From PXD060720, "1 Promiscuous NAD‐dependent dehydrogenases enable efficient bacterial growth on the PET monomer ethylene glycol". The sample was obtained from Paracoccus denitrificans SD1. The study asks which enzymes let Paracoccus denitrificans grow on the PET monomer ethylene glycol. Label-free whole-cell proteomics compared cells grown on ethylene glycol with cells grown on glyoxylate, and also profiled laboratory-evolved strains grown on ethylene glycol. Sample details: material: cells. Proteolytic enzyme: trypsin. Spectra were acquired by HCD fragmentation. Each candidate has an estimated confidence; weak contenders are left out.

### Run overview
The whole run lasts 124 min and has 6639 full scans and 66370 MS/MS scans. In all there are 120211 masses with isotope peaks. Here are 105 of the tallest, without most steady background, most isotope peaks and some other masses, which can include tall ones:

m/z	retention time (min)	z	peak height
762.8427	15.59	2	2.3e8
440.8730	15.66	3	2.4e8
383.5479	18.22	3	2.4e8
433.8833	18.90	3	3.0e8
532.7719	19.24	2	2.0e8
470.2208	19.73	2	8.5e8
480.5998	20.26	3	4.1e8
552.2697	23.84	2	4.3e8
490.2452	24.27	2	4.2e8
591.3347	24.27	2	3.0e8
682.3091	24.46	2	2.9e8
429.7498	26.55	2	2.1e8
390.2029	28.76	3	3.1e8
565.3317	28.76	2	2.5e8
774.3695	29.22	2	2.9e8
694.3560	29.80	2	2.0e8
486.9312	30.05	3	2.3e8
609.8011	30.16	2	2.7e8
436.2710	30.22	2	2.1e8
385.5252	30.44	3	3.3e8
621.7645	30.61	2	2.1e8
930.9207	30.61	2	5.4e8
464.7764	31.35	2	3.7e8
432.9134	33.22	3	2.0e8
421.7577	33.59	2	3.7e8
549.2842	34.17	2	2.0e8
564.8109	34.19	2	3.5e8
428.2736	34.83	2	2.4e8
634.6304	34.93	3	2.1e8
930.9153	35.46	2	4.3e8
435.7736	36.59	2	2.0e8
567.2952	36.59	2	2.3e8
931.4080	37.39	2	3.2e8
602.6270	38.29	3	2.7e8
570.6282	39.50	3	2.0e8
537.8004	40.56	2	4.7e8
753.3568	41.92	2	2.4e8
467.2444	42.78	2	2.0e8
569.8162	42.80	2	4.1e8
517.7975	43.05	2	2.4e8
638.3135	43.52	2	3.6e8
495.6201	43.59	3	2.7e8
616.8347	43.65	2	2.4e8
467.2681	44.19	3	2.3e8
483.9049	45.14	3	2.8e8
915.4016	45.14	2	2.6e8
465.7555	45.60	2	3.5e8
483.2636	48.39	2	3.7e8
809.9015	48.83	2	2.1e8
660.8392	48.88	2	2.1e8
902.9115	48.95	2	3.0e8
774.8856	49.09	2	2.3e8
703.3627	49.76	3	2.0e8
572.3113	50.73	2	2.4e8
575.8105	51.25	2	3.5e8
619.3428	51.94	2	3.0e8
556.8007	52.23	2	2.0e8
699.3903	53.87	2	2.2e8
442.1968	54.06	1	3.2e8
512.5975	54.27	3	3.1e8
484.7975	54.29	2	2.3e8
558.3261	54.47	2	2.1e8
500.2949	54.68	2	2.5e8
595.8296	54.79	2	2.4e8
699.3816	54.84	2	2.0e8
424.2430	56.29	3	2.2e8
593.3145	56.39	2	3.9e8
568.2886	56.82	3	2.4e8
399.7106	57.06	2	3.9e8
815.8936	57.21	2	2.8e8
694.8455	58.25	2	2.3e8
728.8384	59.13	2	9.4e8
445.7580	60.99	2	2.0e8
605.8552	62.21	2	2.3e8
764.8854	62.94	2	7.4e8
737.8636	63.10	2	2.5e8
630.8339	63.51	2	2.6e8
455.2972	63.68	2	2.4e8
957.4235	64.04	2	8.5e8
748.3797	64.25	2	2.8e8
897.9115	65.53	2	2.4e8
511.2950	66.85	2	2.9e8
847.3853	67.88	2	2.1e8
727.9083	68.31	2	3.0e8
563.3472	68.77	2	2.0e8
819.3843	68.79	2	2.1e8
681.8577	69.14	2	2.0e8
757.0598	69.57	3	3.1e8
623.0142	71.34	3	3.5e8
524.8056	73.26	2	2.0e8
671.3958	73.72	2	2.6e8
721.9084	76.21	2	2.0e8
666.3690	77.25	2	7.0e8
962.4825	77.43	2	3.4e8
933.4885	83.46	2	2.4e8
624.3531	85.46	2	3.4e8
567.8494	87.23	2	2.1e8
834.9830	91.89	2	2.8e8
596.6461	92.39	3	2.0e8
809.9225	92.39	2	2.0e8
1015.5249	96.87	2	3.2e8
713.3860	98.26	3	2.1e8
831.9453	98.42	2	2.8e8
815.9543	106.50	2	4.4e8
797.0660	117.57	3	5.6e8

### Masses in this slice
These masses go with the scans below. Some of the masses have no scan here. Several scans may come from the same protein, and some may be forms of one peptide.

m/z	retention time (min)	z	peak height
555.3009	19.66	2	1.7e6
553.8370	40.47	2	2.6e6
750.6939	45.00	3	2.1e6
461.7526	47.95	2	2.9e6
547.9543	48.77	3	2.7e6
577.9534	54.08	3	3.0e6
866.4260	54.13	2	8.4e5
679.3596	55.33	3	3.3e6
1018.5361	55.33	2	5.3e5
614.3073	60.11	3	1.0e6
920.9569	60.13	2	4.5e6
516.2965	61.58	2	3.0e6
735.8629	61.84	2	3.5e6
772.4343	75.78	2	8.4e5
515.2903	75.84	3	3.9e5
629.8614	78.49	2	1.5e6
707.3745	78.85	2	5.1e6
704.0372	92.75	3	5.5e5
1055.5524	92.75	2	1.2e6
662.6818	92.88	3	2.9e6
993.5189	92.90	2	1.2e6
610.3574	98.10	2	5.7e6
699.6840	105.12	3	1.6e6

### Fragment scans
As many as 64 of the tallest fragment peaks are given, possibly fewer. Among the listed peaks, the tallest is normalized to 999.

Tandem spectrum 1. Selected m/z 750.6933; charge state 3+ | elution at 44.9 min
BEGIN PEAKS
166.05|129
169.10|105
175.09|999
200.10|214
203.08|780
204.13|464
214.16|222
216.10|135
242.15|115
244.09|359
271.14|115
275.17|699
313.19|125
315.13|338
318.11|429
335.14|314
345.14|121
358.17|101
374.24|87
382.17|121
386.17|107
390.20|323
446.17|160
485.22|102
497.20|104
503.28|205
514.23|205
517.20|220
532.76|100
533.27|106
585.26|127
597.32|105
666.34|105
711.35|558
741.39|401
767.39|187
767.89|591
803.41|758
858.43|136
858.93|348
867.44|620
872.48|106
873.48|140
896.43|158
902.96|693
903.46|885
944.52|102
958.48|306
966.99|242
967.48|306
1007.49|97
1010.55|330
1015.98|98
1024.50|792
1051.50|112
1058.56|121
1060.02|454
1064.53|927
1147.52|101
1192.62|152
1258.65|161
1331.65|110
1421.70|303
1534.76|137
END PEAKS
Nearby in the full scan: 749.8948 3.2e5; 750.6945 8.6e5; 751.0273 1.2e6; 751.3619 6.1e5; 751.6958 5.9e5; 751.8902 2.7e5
Best hit: MADQAQALGGDKPAETYLDAGK [99%]
Source protein: Biotin carboxyl carrier protein / biotin carboxylase (Pden_0323, A1AYU3)
Fragment matches:
169.10 → int PA
175.09 → a2
200.10 → int QA
203.08 → b2
204.13 → y2
216.10 → int DQ-CO
242.15 → int ALG
244.09 → int DQ
271.14 → int AQA
275.17 → y3
313.19 → int QAL
315.13 → int ADQ
318.11 → b3
358.17 → int GGDK
386.17 → int ADQA
390.20 → y4
446.17 → b4
503.28 → y5
517.20 → b5
532.76 → y10^2
533.27 → y10^2+i
585.26 → b12-NH3^2
666.34 → y6
711.35 → y14^2
767.39 → y7
767.89 → y15^2
803.41 → y16^2
858.43 → y17-H2O^2
858.93 → y17-NH3^2
867.44 → y17^2
896.43 → y8
902.96 → y18^2
903.46 → y18^2+i
958.48 → y19-NH3^2
966.99 → y19^2
967.48 → y9
1015.98 → y20-NH3^2
1024.50 → y20^2
1051.50 → y21-NH3^2
1060.02 → y21^2
1064.53 → y10
1192.62 → y11
1421.70 → y14
1534.76 → y15

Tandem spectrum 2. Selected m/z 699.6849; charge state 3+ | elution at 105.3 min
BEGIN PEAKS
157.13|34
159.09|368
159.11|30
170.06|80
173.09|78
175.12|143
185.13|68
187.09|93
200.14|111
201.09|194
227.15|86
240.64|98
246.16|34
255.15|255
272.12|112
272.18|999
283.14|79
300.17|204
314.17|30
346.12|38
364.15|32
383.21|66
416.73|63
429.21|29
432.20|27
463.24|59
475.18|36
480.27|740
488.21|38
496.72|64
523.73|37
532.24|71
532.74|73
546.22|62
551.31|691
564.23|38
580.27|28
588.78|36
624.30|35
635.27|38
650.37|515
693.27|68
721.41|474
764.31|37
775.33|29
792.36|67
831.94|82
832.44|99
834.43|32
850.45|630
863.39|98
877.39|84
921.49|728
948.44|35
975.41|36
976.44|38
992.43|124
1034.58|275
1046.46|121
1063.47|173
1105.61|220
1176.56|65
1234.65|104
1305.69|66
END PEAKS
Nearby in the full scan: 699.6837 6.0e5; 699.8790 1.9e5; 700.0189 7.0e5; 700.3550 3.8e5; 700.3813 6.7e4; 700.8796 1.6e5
Best hit: WIETDFAEALAEAVAPHAR [99%]
Source protein: Biotin carboxyl carrier protein / biotin carboxylase (Pden_0323, A1AYU3)
Fragment matches:
157.13 → int AL-CO
159.09 → imm(W)
173.09 → int AE-CO
175.12 → y1
185.13 → int AL
201.09 → int AE
240.64 → y4^2
246.16 → y2
272.12 → int AEA
272.18 → a2
300.17 → b2
314.17 → int EAL
346.12 → int ETD
364.15 → int TDF
383.21 → y3
416.73 → y8-H2O^2
429.21 → b3
463.24 → y4-NH3
480.27 → y4
551.31 → y5
650.37 → y6
721.41 → y7
792.36 → b6
832.44 → y8-H2O
850.45 → y8
863.39 → b7
921.49 → y9
992.43 → b8
1034.58 → y10
1063.47 → b9
1105.61 → y11
1176.56 → b10
1234.65 → y12
1305.69 → y13

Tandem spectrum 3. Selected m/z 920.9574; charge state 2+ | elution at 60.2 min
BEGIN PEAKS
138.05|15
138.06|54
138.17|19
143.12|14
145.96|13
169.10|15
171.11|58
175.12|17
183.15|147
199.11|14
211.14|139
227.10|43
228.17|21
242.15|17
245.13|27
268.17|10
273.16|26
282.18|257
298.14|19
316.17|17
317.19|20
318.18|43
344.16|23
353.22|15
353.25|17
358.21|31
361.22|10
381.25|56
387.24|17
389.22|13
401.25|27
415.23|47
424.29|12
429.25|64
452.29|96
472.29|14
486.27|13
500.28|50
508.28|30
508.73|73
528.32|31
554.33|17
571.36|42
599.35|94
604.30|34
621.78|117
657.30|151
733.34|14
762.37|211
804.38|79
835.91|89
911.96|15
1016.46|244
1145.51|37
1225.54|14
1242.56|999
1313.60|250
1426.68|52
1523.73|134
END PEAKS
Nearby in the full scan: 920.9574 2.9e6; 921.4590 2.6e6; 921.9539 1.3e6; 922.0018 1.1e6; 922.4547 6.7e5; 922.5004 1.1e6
Best hit: VAFPIAPEPDAESAEAAR [99%]
Source protein: Probable GTP-binding protein EngB (engB, A1B0E6)
Fragment matches:
143.12 → a2
169.10 → int AP
171.11 → b2
175.12 → y1
183.15 → int PI-CO
199.11 → int PE-CO
211.14 → int PI
227.10 → int PE
245.13 → int FP
282.18 → int PIA
298.14 → int APE
316.17 → int AFP
317.19 → y3
318.18 → b3
358.21 → int FPI
415.23 → b4
429.25 → int AFPI
508.28 → int PIAPE
508.73 → y10^2
528.32 → b5
571.36 → a6
599.35 → b6
604.30 → y6
621.78 → y12^2
657.30 → y13^2
733.34 → y7
762.37 → y15^2
804.38 → y8
835.91 → y16^2
1016.46 → y10
1145.51 → y11
1225.54 → y12-NH3
1242.56 → y12
1313.60 → y13
1426.68 → y14
1523.73 → y15

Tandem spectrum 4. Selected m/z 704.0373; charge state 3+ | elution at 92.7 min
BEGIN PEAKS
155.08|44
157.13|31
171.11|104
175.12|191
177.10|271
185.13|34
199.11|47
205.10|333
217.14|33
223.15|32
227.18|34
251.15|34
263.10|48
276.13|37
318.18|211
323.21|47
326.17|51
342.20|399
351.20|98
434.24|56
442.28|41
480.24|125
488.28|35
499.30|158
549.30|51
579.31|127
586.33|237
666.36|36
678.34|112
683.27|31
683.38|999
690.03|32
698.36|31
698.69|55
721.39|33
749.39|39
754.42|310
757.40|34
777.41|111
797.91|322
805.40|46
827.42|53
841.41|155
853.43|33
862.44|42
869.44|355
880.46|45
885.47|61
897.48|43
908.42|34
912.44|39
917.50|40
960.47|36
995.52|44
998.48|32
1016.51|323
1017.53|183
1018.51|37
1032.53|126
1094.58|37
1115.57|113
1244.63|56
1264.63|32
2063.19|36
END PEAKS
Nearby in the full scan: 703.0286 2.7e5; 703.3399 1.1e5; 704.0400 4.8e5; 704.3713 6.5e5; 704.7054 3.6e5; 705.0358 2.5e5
Best hit: GFLPTPGPVEVFDAPSGPGIR [99%]
Source protein: Biotin carboxyl carrier protein / biotin carboxylase (Pden_0323, A1AYU3)
Fragment matches:
155.08 → int PG
171.11 → int GI
175.12 → y1
177.10 → a2
199.11 → int PT
205.10 → b2
263.10 → int FD
318.18 → b3
326.17 → int PVE
342.20 → y7^2
351.20 → int PGPV
442.28 → y4
480.24 → int PGPVE
499.30 → y5
549.30 → y11-H2O^2
579.31 → int PGPVEV
586.33 → y6
666.36 → y7-NH3
683.38 → y7
698.36 → parent-NH3^3
698.69 → parent-NH3^3+i
749.39 → y15^2
754.42 → y8
797.91 → y16^2
869.44 → y9
995.52 → b10
1016.51 → y10
1094.58 → b11
1115.57 → y11
1244.63 → y12

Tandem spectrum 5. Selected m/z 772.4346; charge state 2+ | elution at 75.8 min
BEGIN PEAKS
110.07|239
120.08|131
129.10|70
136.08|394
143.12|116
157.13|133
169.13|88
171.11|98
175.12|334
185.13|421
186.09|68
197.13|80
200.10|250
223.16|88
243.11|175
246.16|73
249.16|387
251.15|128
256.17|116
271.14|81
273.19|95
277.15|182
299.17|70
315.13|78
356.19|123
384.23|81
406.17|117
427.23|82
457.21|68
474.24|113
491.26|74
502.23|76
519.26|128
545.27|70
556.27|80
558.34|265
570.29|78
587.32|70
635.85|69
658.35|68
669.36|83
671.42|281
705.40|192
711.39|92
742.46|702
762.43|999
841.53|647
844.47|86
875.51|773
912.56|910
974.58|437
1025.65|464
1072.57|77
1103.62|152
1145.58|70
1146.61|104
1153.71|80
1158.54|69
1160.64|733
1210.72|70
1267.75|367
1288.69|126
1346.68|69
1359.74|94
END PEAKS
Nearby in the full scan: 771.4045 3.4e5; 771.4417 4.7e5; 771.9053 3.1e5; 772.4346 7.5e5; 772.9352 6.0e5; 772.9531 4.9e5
Best hit: IAAQGEVLGFGAALAR [99%]
Source protein: Biotin carboxyl carrier protein / biotin carboxylase (Pden_0323, A1AYU3)
Fragment matches:
120.08 → imm(F)
143.12 → int LG-CO
157.13 → a2
171.11 → int LG
175.12 → y1
185.13 → b2
186.09 → int QG
200.10 → int AQ
246.16 → y2
256.17 → b3
271.14 → int AAQ
315.13 → int QGE
384.23 → b4
558.34 → y6
570.29 → b6
635.85 → y13-H2O^2
669.36 → b7
705.40 → y7
762.43 → y8
875.51 → y9
974.58 → y10
1103.62 → y11
1160.64 → y12
1288.69 → y13
1359.74 → y14
Looks chimeric with: LYGGQLAVAGNIIVR, charge 2, m/z 772.45; its peaks: b2 277.15, b5 519.26, y6 671.42, y7 742.46, y8 841.53, y9 912.56, y10 1025.65, y11 1153.71, y12 1210.72, y13 1267.75

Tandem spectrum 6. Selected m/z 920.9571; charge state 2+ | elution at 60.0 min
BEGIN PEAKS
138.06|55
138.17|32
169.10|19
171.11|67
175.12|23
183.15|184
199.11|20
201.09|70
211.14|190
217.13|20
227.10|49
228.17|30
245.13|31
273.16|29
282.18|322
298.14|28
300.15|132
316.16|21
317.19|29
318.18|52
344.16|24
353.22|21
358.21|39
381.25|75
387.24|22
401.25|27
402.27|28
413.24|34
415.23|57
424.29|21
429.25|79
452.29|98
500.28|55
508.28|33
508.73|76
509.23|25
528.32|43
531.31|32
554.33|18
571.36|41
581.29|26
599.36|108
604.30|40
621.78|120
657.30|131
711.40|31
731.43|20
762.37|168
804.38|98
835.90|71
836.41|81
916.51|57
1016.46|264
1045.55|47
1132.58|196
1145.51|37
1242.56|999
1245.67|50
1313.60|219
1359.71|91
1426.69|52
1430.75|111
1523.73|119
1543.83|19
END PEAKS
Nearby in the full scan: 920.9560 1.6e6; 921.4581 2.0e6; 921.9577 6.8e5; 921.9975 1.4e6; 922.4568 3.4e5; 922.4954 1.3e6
The same precursor as scan 3 and at about the same time. The peaks in common include scan 3's y12, y12^2, y13, y13^2, y14, y15, y15^2 and y16^2.
Best hit: VAFPIAPEPDAESAEAAR [99%]
Source protein: Probable GTP-binding protein EngB (engB, A1B0E6)
Fragment matches:
169.10 → int AP
171.11 → b2
175.12 → y1
183.15 → int PI-CO
199.11 → int PE-CO
201.09 → int AE
211.14 → int PI
217.13 → int FP-CO
227.10 → int PE
245.13 → int FP
282.18 → int PIA
298.14 → int APE
316.16 → int AFP
317.19 → y3
318.18 → b3
358.21 → int FPI
387.24 → a4
415.23 → b4
429.25 → int AFPI
508.28 → int PIAPE
508.73 → y10^2
528.32 → b5
571.36 → a6
599.36 → b6
604.30 → y6
621.78 → y12^2
657.30 → y13^2
762.37 → y15^2
804.38 → y8
835.90 → y16^2
836.41 → y16^2+i
1016.46 → y10
1145.51 → y11
1242.56 → y12
1313.60 → y13
1426.69 → y14
1523.73 → y15

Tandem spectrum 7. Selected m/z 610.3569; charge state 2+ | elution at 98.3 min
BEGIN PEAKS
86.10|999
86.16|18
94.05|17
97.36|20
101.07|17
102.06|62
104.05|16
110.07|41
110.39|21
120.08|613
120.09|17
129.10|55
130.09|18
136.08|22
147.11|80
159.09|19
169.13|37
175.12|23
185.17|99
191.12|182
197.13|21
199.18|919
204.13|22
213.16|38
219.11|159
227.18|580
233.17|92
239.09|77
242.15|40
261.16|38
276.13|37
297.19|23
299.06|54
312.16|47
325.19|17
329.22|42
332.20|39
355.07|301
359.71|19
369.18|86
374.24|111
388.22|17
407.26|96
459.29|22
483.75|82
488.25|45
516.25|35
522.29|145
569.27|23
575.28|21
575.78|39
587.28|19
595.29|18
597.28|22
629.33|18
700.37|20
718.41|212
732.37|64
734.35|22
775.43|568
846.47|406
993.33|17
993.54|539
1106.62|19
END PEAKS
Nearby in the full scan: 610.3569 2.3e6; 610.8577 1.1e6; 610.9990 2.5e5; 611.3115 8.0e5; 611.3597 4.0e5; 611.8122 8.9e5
Best hit: LLFAGPVDFLK [99%]
Source protein: Probable GTP-binding protein EngB (engB, A1B0E6)
Fragment matches:
86.10 → imm(L/I)
120.08 → imm(F)
129.10 → y1-H2O
130.09 → y1-NH3
147.11 → y1
169.13 → int PV-CO
191.12 → int FA-CO
197.13 → int PV
199.18 → a2
219.11 → int FA
227.18 → b2
233.17 → int LF-CO
261.16 → int LF
276.13 → int FAG
312.16 → int PVD
325.19 → int AGPV
332.20 → int LFA
359.71 → y6^2
369.18 → int GPVD
374.24 → b3
388.22 → y7^2
407.26 → y3
522.29 → y4
718.41 → y6
775.43 → y7
846.47 → y8
993.54 → y9
1106.62 → y10

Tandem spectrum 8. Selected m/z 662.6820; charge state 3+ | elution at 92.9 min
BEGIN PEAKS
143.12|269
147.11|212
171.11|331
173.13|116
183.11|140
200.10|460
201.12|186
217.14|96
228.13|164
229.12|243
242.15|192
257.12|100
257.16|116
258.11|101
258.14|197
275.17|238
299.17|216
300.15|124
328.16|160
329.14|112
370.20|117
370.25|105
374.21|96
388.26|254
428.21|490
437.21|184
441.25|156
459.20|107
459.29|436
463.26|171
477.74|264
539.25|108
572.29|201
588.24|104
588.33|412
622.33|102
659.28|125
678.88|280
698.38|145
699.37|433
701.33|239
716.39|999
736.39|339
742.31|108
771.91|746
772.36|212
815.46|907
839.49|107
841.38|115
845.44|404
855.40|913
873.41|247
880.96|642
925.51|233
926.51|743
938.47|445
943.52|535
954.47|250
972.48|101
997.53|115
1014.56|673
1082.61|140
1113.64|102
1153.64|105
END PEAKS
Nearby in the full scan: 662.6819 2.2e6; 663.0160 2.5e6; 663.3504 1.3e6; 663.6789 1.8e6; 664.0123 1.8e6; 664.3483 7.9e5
Best hit: IGAQAMEATVAQVQEALQK [99%]
Source protein: Probable GTP-binding protein EngB (engB, A1B0E6)
Fragment matches:
143.12 → a2
147.11 → y1
171.11 → b2
173.13 → int TV-CO
183.11 → int TV-H2O
200.10 → int AQ
201.12 → int TV
228.13 → int QV
242.15 → b3
257.12 → int GAQ
257.16 → y2-H2O
258.11 → int QE
258.14 → y2-NH3
275.17 → y2
299.17 → int VAQ
328.16 → int GAQA
329.14 → int QEA
370.20 → b4
388.26 → y3
441.25 → b5
459.29 → y4
463.26 → y8-H2O^2
572.29 → b6
588.33 → y5
698.38 → y6-H2O
699.37 → y6-NH3
701.33 → b7
716.39 → y6
772.36 → b8
815.46 → y7
855.40 → b9-H2O
873.41 → b9
925.51 → y8-H2O
943.52 → y8
954.47 → b10-H2O
972.48 → b10
997.53 → y9-NH3
1014.56 → y9
1113.64 → y10

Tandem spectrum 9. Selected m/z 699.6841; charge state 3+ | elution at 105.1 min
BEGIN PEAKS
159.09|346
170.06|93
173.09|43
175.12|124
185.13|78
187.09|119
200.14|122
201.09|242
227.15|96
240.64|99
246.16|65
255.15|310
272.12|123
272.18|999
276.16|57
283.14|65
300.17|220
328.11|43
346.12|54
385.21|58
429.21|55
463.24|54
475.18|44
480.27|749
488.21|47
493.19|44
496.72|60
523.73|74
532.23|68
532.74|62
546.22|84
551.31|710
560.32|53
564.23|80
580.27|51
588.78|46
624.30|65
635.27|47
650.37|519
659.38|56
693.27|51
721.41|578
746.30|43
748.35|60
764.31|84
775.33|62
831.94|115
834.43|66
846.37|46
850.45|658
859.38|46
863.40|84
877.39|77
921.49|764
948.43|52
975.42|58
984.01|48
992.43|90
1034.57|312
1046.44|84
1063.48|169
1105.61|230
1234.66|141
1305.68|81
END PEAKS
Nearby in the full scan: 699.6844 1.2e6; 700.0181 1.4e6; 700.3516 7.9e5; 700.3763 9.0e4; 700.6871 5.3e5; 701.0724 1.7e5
Same precursor as scan 2 and at about the same time. Shared peaks include that scan's y6, y7, y8, y9, y10, y11, y12 and y13.
Best hit: WIETDFAEALAEAVAPHAR [99%]
Source protein: Biotin carboxyl carrier protein / biotin carboxylase (Pden_0323, A1AYU3)
Fragment matches:
159.09 → imm(W)
173.09 → int AE-CO
175.12 → y1
185.13 → int AL
201.09 → int AE
240.64 → y4^2
246.16 → y2
272.12 → int AEA
272.18 → a2
276.16 → y5^2
300.17 → b2
328.11 → int ETD-H2O
346.12 → int ETD
385.21 → int AEAL
429.21 → b3
463.24 → y4-NH3
480.27 → y4
493.19 → int ETDF
551.31 → y5
650.37 → y6
721.41 → y7
850.45 → y8
921.49 → y9
992.43 → b8
1034.57 → y10
1063.48 → b9
1105.61 → y11
1234.66 → y12
1305.68 → y13

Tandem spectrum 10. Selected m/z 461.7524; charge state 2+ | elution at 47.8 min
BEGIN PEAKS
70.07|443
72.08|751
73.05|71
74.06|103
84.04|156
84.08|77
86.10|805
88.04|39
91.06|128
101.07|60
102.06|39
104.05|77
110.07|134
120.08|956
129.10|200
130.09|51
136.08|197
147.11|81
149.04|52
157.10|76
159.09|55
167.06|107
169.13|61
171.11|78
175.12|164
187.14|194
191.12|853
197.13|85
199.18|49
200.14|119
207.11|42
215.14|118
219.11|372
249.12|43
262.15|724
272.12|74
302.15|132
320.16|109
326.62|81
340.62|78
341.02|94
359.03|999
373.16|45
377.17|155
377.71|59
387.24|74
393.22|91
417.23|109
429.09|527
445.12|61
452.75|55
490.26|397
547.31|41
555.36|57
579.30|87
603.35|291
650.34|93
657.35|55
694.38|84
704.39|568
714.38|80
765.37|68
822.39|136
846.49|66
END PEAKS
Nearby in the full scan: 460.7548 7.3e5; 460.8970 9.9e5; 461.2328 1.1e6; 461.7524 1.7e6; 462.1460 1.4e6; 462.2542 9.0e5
Best hit: AFTLIDSR [99%]
Source protein: Probable GTP-binding protein EngB (engB, A1B0E6)
Fragment matches:
74.06 → imm(T)
86.10 → imm(L/I)
88.04 → imm(D)
120.08 → imm(F)
175.12 → y1
187.14 → int TL-CO
191.12 → a2
197.13 → int TL-H2O
215.14 → int TL
219.11 → b2
249.12 → int FT
262.15 → y2
302.15 → b3-H2O
320.16 → b3
377.17 → y3
417.23 → y7-H2O^2
452.75 → parent-H2O^2
490.26 → y4
603.35 → y5
704.39 → y6

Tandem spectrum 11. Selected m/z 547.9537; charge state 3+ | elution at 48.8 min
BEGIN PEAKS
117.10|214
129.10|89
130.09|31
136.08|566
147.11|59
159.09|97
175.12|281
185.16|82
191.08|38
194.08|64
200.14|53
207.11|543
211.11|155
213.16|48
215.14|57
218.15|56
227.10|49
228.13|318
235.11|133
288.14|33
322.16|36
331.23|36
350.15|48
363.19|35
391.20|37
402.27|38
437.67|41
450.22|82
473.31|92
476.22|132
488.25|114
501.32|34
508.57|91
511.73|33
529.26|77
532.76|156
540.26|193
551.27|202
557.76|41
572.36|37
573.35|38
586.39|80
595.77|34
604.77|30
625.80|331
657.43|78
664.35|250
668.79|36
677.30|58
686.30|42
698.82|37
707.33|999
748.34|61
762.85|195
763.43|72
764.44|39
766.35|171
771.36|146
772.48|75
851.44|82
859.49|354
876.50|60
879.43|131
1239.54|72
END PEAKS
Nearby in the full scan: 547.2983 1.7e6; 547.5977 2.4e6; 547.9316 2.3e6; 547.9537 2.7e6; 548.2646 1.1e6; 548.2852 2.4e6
Best hit: HPAAYPELVITSSEK [99%]
Source protein: Probable GTP-binding protein EngB (engB, A1B0E6)
Fragment matches:
129.10 → y1-H2O
130.09 → y1-NH3
136.08 → imm(Y)
147.11 → y1
288.14 → b3-H2O
363.19 → y3
450.22 → y4
540.26 → b5
551.27 → y5
664.35 → y6
748.34 → b7-H2O
763.43 → y7
766.35 → b7
851.44 → a8
876.50 → y8
879.43 → b8

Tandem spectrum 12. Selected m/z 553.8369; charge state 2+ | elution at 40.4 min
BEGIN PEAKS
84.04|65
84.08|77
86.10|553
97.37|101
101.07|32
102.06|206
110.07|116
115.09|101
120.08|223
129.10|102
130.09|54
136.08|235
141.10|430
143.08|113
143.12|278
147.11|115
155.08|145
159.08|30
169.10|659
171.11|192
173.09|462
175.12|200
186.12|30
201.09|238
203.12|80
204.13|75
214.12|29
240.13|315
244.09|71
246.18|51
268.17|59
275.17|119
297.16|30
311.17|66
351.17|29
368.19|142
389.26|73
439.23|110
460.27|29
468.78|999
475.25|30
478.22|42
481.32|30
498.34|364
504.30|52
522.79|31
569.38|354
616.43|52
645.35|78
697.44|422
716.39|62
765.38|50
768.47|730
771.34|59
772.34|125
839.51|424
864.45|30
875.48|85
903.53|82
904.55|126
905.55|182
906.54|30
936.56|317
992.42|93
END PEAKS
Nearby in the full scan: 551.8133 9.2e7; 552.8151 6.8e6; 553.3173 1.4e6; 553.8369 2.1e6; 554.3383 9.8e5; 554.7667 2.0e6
Best hit: VAPAAQAPLLR [99%]
Source protein: Biotin carboxyl carrier protein / biotin carboxylase (Pden_0323, A1AYU3)
Fragment matches:
84.04 → imm(Q-NH3)
86.10 → imm(L/I)
101.07 → imm(Q)
115.09 → int AA-CO
141.10 → int AP-CO
143.08 → int AA
143.12 → a2
169.10 → int AP
171.11 → b2
175.12 → y1
240.13 → int APA
268.17 → b3
297.16 → int QAP
311.17 → int APAA
368.19 → int PAAQ
439.23 → int PAAQA
460.27 → y9-NH3^2
468.78 → y9^2
481.32 → y4-NH3
498.34 → y4
569.38 → y5
697.44 → y6
768.47 → y7
839.51 → y8
936.56 → y9

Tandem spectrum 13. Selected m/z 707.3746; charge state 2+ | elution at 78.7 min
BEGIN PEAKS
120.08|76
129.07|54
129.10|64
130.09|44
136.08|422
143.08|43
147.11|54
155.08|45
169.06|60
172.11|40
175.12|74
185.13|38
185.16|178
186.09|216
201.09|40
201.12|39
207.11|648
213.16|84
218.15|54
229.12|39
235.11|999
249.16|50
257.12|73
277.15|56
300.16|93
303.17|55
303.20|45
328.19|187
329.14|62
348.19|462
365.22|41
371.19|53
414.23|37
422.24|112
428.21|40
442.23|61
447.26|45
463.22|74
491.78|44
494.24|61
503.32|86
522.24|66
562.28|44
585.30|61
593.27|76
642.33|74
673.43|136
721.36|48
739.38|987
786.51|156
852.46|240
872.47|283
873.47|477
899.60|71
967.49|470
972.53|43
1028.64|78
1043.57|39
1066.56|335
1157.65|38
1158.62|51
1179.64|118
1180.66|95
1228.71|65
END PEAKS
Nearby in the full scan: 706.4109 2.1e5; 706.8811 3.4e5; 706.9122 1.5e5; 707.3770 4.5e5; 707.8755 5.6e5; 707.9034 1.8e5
Best hit: AYLVDLPGYGFAK [99%]
Source protein: Probable GTP-binding protein EngB (engB, A1B0E6)
Fragment matches:
120.08 → imm(F)
129.10 → y1-H2O
130.09 → y1-NH3
136.08 → imm(Y)
147.11 → y1
155.08 → int PG
185.16 → int LV-CO
201.12 → y2-NH3
207.11 → a2
213.16 → int LV
218.15 → y2
229.12 → int DL
235.11 → b2
249.16 → int YL-CO
277.15 → int YL
328.19 → int LVD
348.19 → b3
365.22 → y3
422.24 → y4
447.26 → b4
522.24 → int PGYGF
562.28 → b5
585.30 → y5
593.27 → int PGYGFA
642.33 → y6
739.38 → y7
852.46 → y8
967.49 → y9
1066.56 → y10
1179.64 → y11

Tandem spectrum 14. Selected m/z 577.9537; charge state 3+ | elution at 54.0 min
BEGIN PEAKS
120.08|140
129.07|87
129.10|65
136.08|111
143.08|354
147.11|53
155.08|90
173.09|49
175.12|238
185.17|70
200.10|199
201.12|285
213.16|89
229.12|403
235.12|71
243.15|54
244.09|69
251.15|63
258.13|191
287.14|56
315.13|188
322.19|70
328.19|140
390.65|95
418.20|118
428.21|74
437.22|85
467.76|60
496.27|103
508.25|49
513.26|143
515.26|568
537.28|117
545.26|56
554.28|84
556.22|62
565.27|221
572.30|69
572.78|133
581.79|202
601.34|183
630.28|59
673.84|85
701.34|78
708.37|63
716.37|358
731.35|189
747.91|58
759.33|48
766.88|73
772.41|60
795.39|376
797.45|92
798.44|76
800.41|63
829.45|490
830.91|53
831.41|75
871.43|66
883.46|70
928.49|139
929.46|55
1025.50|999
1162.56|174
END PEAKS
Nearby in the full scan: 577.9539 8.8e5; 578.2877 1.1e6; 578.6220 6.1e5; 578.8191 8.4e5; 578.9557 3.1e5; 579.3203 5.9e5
Best hit: AAGADAIHPGYGFLSER [99%]
Source protein: Biotin carboxyl carrier protein / biotin carboxylase (Pden_0323, A1AYU3)
Fragment matches:
120.08 → imm(F)
136.08 → imm(Y)
143.08 → b2
175.12 → y1
200.10 → b3
244.09 → int GAD
287.14 → y2-NH3
315.13 → int AGAD
322.19 → int AIH
437.22 → int DAIH
513.26 → y9^2
554.28 → y16^3
572.78 → y10-H2O^2
581.79 → y10^2
673.84 → y12^2
708.37 → y6
731.35 → y13^2
766.88 → y14^2
795.39 → y15^2
830.91 → y16^2
831.41 → y16^2+i
871.43 → y7
1025.50 → y9
1162.56 → y10

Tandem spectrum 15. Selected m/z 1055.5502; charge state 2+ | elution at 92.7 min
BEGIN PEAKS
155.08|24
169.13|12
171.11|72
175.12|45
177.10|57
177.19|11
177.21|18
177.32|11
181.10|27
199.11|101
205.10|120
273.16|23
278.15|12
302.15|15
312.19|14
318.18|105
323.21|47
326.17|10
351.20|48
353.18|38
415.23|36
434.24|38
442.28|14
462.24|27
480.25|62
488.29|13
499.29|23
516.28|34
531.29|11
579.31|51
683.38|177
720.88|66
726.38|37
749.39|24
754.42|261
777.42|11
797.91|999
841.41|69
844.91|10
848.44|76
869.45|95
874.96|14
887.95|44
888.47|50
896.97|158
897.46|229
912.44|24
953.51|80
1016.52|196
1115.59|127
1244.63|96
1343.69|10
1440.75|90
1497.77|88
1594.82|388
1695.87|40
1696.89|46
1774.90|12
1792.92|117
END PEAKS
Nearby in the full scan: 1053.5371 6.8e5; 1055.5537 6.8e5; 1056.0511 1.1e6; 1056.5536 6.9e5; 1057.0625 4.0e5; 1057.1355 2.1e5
Same neutral mass as scan 4, at another charge and at about the same time. The peaks in common include that scan's y7, y8, y9, y10, y11, y12, y15^2 and y16^2.
Best hit: GFLPTPGPVEVFDAPSGPGIR [99%]
Source protein: Biotin carboxyl carrier protein / biotin carboxylase (Pden_0323, A1AYU3)
Fragment matches:
155.08 → int PG
171.11 → int GI
175.12 → y1
177.10 → a2
181.10 → int PT-H2O
199.11 → int PT
205.10 → b2
312.19 → int LPT
318.18 → b3
326.17 → int PVE
351.20 → int PGPV
353.18 → int PTPG
415.23 → b4
442.28 → y4
480.25 → int PGPVE
488.29 → a5
499.29 → y5
516.28 → b5
579.31 → int PGPVEV
683.38 → y7
720.88 → y14^2
749.39 → y15^2
754.42 → y8
797.91 → y16^2
848.44 → y17^2
869.45 → y9
887.95 → y18-H2O^2
896.97 → y18^2
897.46 → y18^2+i
953.51 → y19^2
1016.52 → y10
1115.59 → y11
1244.63 → y12
1343.69 → y13
1440.75 → y14
1497.77 → y15
1594.82 → y16
1695.87 → y17
1696.89 → y17+i
1774.90 → y18-H2O
1792.92 → y18

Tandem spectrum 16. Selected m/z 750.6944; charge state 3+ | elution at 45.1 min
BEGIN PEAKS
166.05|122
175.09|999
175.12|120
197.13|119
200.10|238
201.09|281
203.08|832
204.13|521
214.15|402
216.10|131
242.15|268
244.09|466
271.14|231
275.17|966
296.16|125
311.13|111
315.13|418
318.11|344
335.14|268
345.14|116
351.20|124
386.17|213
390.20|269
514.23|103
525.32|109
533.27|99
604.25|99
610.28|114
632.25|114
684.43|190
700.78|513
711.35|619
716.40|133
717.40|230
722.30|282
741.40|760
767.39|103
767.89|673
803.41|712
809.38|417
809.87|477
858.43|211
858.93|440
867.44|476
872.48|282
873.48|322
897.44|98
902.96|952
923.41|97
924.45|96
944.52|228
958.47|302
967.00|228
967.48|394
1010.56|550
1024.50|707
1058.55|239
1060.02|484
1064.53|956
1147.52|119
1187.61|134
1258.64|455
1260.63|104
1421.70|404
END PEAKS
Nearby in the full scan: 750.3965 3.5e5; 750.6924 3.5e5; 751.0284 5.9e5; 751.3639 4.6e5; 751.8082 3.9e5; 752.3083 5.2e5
The same precursor as scan 1 and at about the same time. Recurring here: that scan's y14, y14^2, y15^2, y16^2, y17^2, y18^2, y20^2 and y21^2.
Best hit: MADQAQALGGDKPAETYLDAGK [99%]
Source protein: Biotin carboxyl carrier protein / biotin carboxylase (Pden_0323, A1AYU3)
Fragment matches:
175.09 → a2
200.10 → int QA
201.09 → int AE
203.08 → b2
204.13 → y2
216.10 → int DQ-CO
242.15 → int ALG
244.09 → int DQ
271.14 → int AQA
275.17 → y3
315.13 → int ADQ
318.11 → b3
386.17 → int ADQA
390.20 → y4
711.35 → y14^2
767.39 → y7
767.89 → y15^2
803.41 → y16^2
858.43 → y17-H2O^2
858.93 → y17-NH3^2
867.44 → y17^2
902.96 → y18^2
958.47 → y19-NH3^2
967.48 → y9
1024.50 → y20^2
1060.02 → y21^2
1064.53 → y10
1421.70 → y14

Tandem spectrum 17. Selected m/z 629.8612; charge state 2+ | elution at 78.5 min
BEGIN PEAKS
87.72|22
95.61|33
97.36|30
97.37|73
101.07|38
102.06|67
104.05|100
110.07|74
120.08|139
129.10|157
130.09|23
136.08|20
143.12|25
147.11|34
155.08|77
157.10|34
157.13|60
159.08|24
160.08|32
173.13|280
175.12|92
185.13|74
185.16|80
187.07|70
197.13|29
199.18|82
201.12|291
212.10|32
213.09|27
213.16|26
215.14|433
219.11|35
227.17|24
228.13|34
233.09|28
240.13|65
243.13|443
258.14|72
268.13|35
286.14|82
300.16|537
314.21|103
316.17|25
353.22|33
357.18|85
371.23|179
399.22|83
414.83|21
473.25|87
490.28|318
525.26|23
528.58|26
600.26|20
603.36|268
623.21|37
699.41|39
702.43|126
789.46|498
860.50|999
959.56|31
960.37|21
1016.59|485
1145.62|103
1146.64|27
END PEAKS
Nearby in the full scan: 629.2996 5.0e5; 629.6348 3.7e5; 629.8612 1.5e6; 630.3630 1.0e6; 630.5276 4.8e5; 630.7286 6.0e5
Best hit: IEGVASVLPFAR [99%]
Source protein: Biotin carboxyl carrier protein / biotin carboxylase (Pden_0323, A1AYU3)
Fragment matches:
102.06 → imm(E)
120.08 → imm(F)
129.10 → int GV-CO
157.10 → int GV
159.08 → int AS
175.12 → y1
185.16 → int VL-CO
187.07 → int EG
213.16 → int VL
215.14 → a2
219.11 → int FA
228.13 → int GVA
240.13 → int VAS-H2O
243.13 → b2
258.14 → int VAS
268.13 → int EGV-H2O
286.14 → int EGV
300.16 → b3
316.17 → int PFA
357.18 → int EGVA
371.23 → a4
399.22 → b4
473.25 → y4-NH3
490.28 → y4
603.36 → y5
702.43 → y6
789.46 → y7
860.50 → y8
959.56 → y9
1016.59 → y10

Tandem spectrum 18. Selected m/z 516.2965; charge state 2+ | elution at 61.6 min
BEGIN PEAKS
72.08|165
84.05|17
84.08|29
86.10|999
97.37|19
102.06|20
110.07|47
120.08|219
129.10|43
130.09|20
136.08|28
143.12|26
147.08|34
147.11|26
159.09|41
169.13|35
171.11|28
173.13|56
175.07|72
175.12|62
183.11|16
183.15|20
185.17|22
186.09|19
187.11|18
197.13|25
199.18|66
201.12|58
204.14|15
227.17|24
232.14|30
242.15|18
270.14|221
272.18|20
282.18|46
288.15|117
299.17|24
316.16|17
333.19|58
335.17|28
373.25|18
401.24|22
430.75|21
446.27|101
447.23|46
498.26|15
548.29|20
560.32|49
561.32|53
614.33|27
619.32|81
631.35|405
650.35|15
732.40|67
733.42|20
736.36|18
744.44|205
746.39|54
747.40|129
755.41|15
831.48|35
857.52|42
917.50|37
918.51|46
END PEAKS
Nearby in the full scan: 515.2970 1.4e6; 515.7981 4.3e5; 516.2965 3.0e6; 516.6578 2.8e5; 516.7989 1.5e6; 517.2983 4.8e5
Best hit: SSLINALTGR [98%]
Source protein: Probable GTP-binding protein EngB (engB, A1B0E6)
Fragment matches:
86.10 → imm(L/I)
147.08 → a2
173.13 → int SL-CO
175.07 → b2
175.12 → y1
183.11 → int SL-H2O
186.09 → int NA
199.18 → int LI-CO
201.12 → int SL
227.17 → int LI
232.14 → y2
270.14 → b3-H2O
288.15 → b3
299.17 → int INA
316.16 → y3-NH3
333.19 → y3
401.24 → b4
446.27 → y4
614.33 → y6-NH3
631.35 → y6
744.44 → y7
857.52 → y8

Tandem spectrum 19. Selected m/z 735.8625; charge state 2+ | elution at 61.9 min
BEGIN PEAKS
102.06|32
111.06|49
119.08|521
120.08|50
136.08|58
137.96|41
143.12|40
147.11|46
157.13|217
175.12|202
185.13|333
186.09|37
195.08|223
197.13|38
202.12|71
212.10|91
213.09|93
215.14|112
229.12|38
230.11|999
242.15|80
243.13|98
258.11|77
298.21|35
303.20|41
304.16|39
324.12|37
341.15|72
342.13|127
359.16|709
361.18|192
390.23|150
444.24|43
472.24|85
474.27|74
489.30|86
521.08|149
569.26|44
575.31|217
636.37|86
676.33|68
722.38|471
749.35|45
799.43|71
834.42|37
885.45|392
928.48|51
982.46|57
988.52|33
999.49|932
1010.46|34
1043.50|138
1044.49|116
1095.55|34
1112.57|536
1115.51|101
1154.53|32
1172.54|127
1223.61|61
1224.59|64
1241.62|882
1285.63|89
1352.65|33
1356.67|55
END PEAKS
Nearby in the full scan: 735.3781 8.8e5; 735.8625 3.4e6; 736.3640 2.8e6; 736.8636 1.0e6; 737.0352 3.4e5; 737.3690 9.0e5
Best hit: TQEINYFTLGER [99%]
Source protein: Probable GTP-binding protein EngB (engB, A1B0E6)
Fragment matches:
102.06 → imm(E)
120.08 → imm(F)
136.08 → imm(Y)
175.12 → y1
197.13 → int TL-H2O
202.12 → a2
212.10 → b2-H2O
213.09 → b2-NH3
215.14 → int TL
230.11 → b2
243.13 → int EI
258.11 → int QE
304.16 → y2
341.15 → b3-H2O
342.13 → b3-NH3
359.16 → b3
361.18 → y3
444.24 → a4
472.24 → b4
474.27 → y4
569.26 → b5-NH3
575.31 → y5
676.33 → y11-H2O^2
722.38 → y6
749.35 → b6
885.45 → y7
982.46 → y8-NH3
999.49 → y8
1095.55 → y9-NH3
1112.57 → y9
1223.61 → y10-H2O
1224.59 → y10-NH3
1241.62 → y10
1352.65 → y11-NH3

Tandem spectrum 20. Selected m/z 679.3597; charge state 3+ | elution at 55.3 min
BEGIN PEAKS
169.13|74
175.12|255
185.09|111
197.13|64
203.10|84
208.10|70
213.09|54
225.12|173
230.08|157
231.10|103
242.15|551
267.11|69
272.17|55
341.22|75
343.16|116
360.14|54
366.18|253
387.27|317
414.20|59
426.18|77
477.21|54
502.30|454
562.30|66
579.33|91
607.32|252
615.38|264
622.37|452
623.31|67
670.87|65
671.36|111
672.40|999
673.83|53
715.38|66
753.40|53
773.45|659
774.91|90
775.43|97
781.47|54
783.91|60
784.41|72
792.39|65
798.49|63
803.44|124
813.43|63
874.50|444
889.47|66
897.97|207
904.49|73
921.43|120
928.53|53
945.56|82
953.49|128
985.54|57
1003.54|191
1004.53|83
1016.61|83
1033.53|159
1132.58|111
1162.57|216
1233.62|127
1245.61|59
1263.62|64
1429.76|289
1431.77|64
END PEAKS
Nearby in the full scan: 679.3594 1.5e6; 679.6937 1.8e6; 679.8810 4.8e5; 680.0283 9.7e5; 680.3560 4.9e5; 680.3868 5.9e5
Best hit: LQVEHPVTEETTGIDLVR [99%]
Source protein: Biotin carboxyl carrier protein / biotin carboxylase (Pden_0323, A1AYU3)
Fragment matches:
169.13 → int PV-CO
175.12 → y1
185.09 → int TT-H2O
197.13 → int PV
203.10 → int TT
213.09 → int TE-H2O
225.12 → b2-NH3
231.10 → int TE
242.15 → b2
267.11 → int EH
341.22 → b3
360.14 → int TEE
366.18 → int VEH
387.27 → y3
502.30 → y4
607.32 → b5
615.38 → y5
623.31 → b11-H2O^2
672.40 → y6
673.83 → b12-H2O^2
715.38 → y13^2
773.45 → y7
774.91 → y14-H2O^2
783.91 → y14^2
784.41 → y14^2+i
803.44 → b7
874.50 → y8
897.97 → y16^2
904.49 → b8
953.49 → y17-NH3^2
985.54 → y9-H2O
1003.54 → y9
1033.53 → b9
1132.58 → y10
1162.57 → b10
1245.61 → b11-H2O
1263.62 → b11
1429.76 → y13

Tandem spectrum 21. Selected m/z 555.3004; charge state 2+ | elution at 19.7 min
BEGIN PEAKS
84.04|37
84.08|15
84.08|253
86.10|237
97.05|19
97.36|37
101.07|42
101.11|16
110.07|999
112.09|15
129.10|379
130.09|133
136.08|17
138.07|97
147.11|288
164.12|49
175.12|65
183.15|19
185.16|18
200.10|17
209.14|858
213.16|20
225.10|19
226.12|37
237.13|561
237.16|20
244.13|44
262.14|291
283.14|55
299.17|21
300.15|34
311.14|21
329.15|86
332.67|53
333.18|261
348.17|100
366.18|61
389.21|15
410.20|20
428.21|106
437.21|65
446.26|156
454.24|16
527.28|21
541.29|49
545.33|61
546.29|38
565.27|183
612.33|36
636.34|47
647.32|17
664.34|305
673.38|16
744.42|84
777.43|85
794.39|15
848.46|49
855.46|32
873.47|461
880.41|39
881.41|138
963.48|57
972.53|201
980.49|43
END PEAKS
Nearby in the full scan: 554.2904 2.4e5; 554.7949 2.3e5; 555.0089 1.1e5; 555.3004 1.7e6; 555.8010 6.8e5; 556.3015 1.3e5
Best hit: HVEAQVLADK [99%]
Source protein: Biotin carboxyl carrier protein / biotin carboxylase (Pden_0323, A1AYU3)
Fragment matches:
84.04 → imm(E-H2O)
84.08 → imm(K-NH3)
86.10 → imm(L/I)
101.07 → imm(Q)
101.11 → imm(K)
110.07 → imm(H)
129.10 → y1-H2O
130.09 → y1-NH3
147.11 → y1
185.16 → int VL-CO
200.10 → int AQ
209.14 → a2
213.16 → int VL
237.13 → b2
244.13 → y2-H2O
262.14 → y2
283.14 → b5^2
299.17 → int AQV
300.15 → int VEA
311.14 → int EAQ-H2O
329.15 → int EAQ
332.67 → b6^2
333.18 → y3
348.17 → b3-H2O
366.18 → b3
389.21 → b7^2
428.21 → int VEAQ
437.21 → b4
446.26 → y4
545.33 → y5
565.27 → b5
636.34 → a6
647.32 → b6-NH3
664.34 → b6
673.38 → y6
744.42 → y7
777.43 → b7
848.46 → b8
855.46 → y8-H2O
873.47 → y8
963.48 → b9
972.53 → y9

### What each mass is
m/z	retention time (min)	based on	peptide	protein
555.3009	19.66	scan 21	HVEAQVLADK	Biotin carboxyl carrier protein / biotin carboxylase (A1AYU3)
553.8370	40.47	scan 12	VAPAAQAPLLR	Biotin carboxyl carrier protein / biotin carboxylase (A1AYU3)
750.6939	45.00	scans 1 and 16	MADQAQALGGDKPAETYLDAGK	Biotin carboxyl carrier protein / biotin carboxylase (A1AYU3)
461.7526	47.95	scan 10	AFTLIDSR	engB
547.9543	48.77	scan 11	HPAAYPELVITSSEK	engB
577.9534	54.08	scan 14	AAGADAIHPGYGFLSER	Biotin carboxyl carrier protein / biotin carboxylase (A1AYU3)
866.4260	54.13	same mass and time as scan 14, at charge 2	AAGADAIHPGYGFLSER	Biotin carboxyl carrier protein / biotin carboxylase (A1AYU3)
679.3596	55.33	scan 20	LQVEHPVTEETTGIDLVR	Biotin carboxyl carrier protein / biotin carboxylase (A1AYU3)
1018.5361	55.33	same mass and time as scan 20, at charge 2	LQVEHPVTEETTGIDLVR	Biotin carboxyl carrier protein / biotin carboxylase (A1AYU3)
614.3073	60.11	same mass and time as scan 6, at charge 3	VAFPIAPEPDAESAEAAR	engB
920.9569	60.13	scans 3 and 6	VAFPIAPEPDAESAEAAR	engB
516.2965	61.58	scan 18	SSLINALTGR	engB
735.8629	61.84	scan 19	TQEINYFTLGER	engB
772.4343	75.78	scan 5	IAAQGEVLGFGAALAR	Biotin carboxyl carrier protein / biotin carboxylase (A1AYU3)
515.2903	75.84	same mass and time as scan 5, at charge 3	IAAQGEVLGFGAALAR	Biotin carboxyl carrier protein / biotin carboxylase (A1AYU3)
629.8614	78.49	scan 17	IEGVASVLPFAR	Biotin carboxyl carrier protein / biotin carboxylase (A1AYU3)
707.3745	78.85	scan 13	AYLVDLPGYGFAK	engB
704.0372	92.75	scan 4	GFLPTPGPVEVFDAPSGPGIR	Biotin carboxyl carrier protein / biotin carboxylase (A1AYU3)
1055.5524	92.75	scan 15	GFLPTPGPVEVFDAPSGPGIR	Biotin carboxyl carrier protein / biotin carboxylase (A1AYU3)
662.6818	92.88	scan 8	IGAQAMEATVAQVQEALQK	engB
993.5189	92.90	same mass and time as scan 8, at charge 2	IGAQAMEATVAQVQEALQK	engB
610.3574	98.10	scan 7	LLFAGPVDFLK	engB
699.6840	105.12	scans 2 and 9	WIETDFAEALAEAVAPHAR	Biotin carboxyl carrier protein / biotin carboxylase (A1AYU3)

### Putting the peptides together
- Scans 1, 2, 4, 5, 9, 12, 14, 15, 16, 17, 20 and 21: 9 peptides of Biotin carboxyl carrier protein / biotin carboxylase (Pden_0323, A1AYU3). These scans cover residues 54-75, 82-98, 218-227, 303-320, 356-376, 421-432, 453-482 and 571-586 of its 588 residues.
- Scans 3, 6, 7, 8, 10, 11, 13, 18 and 19: 8 peptides of Probable GTP-binding protein EngB (engB, A1B0E6). These scans cover residues 3-31, 58-67, 80-104, 130-137 and 168-201 of its 216 residues.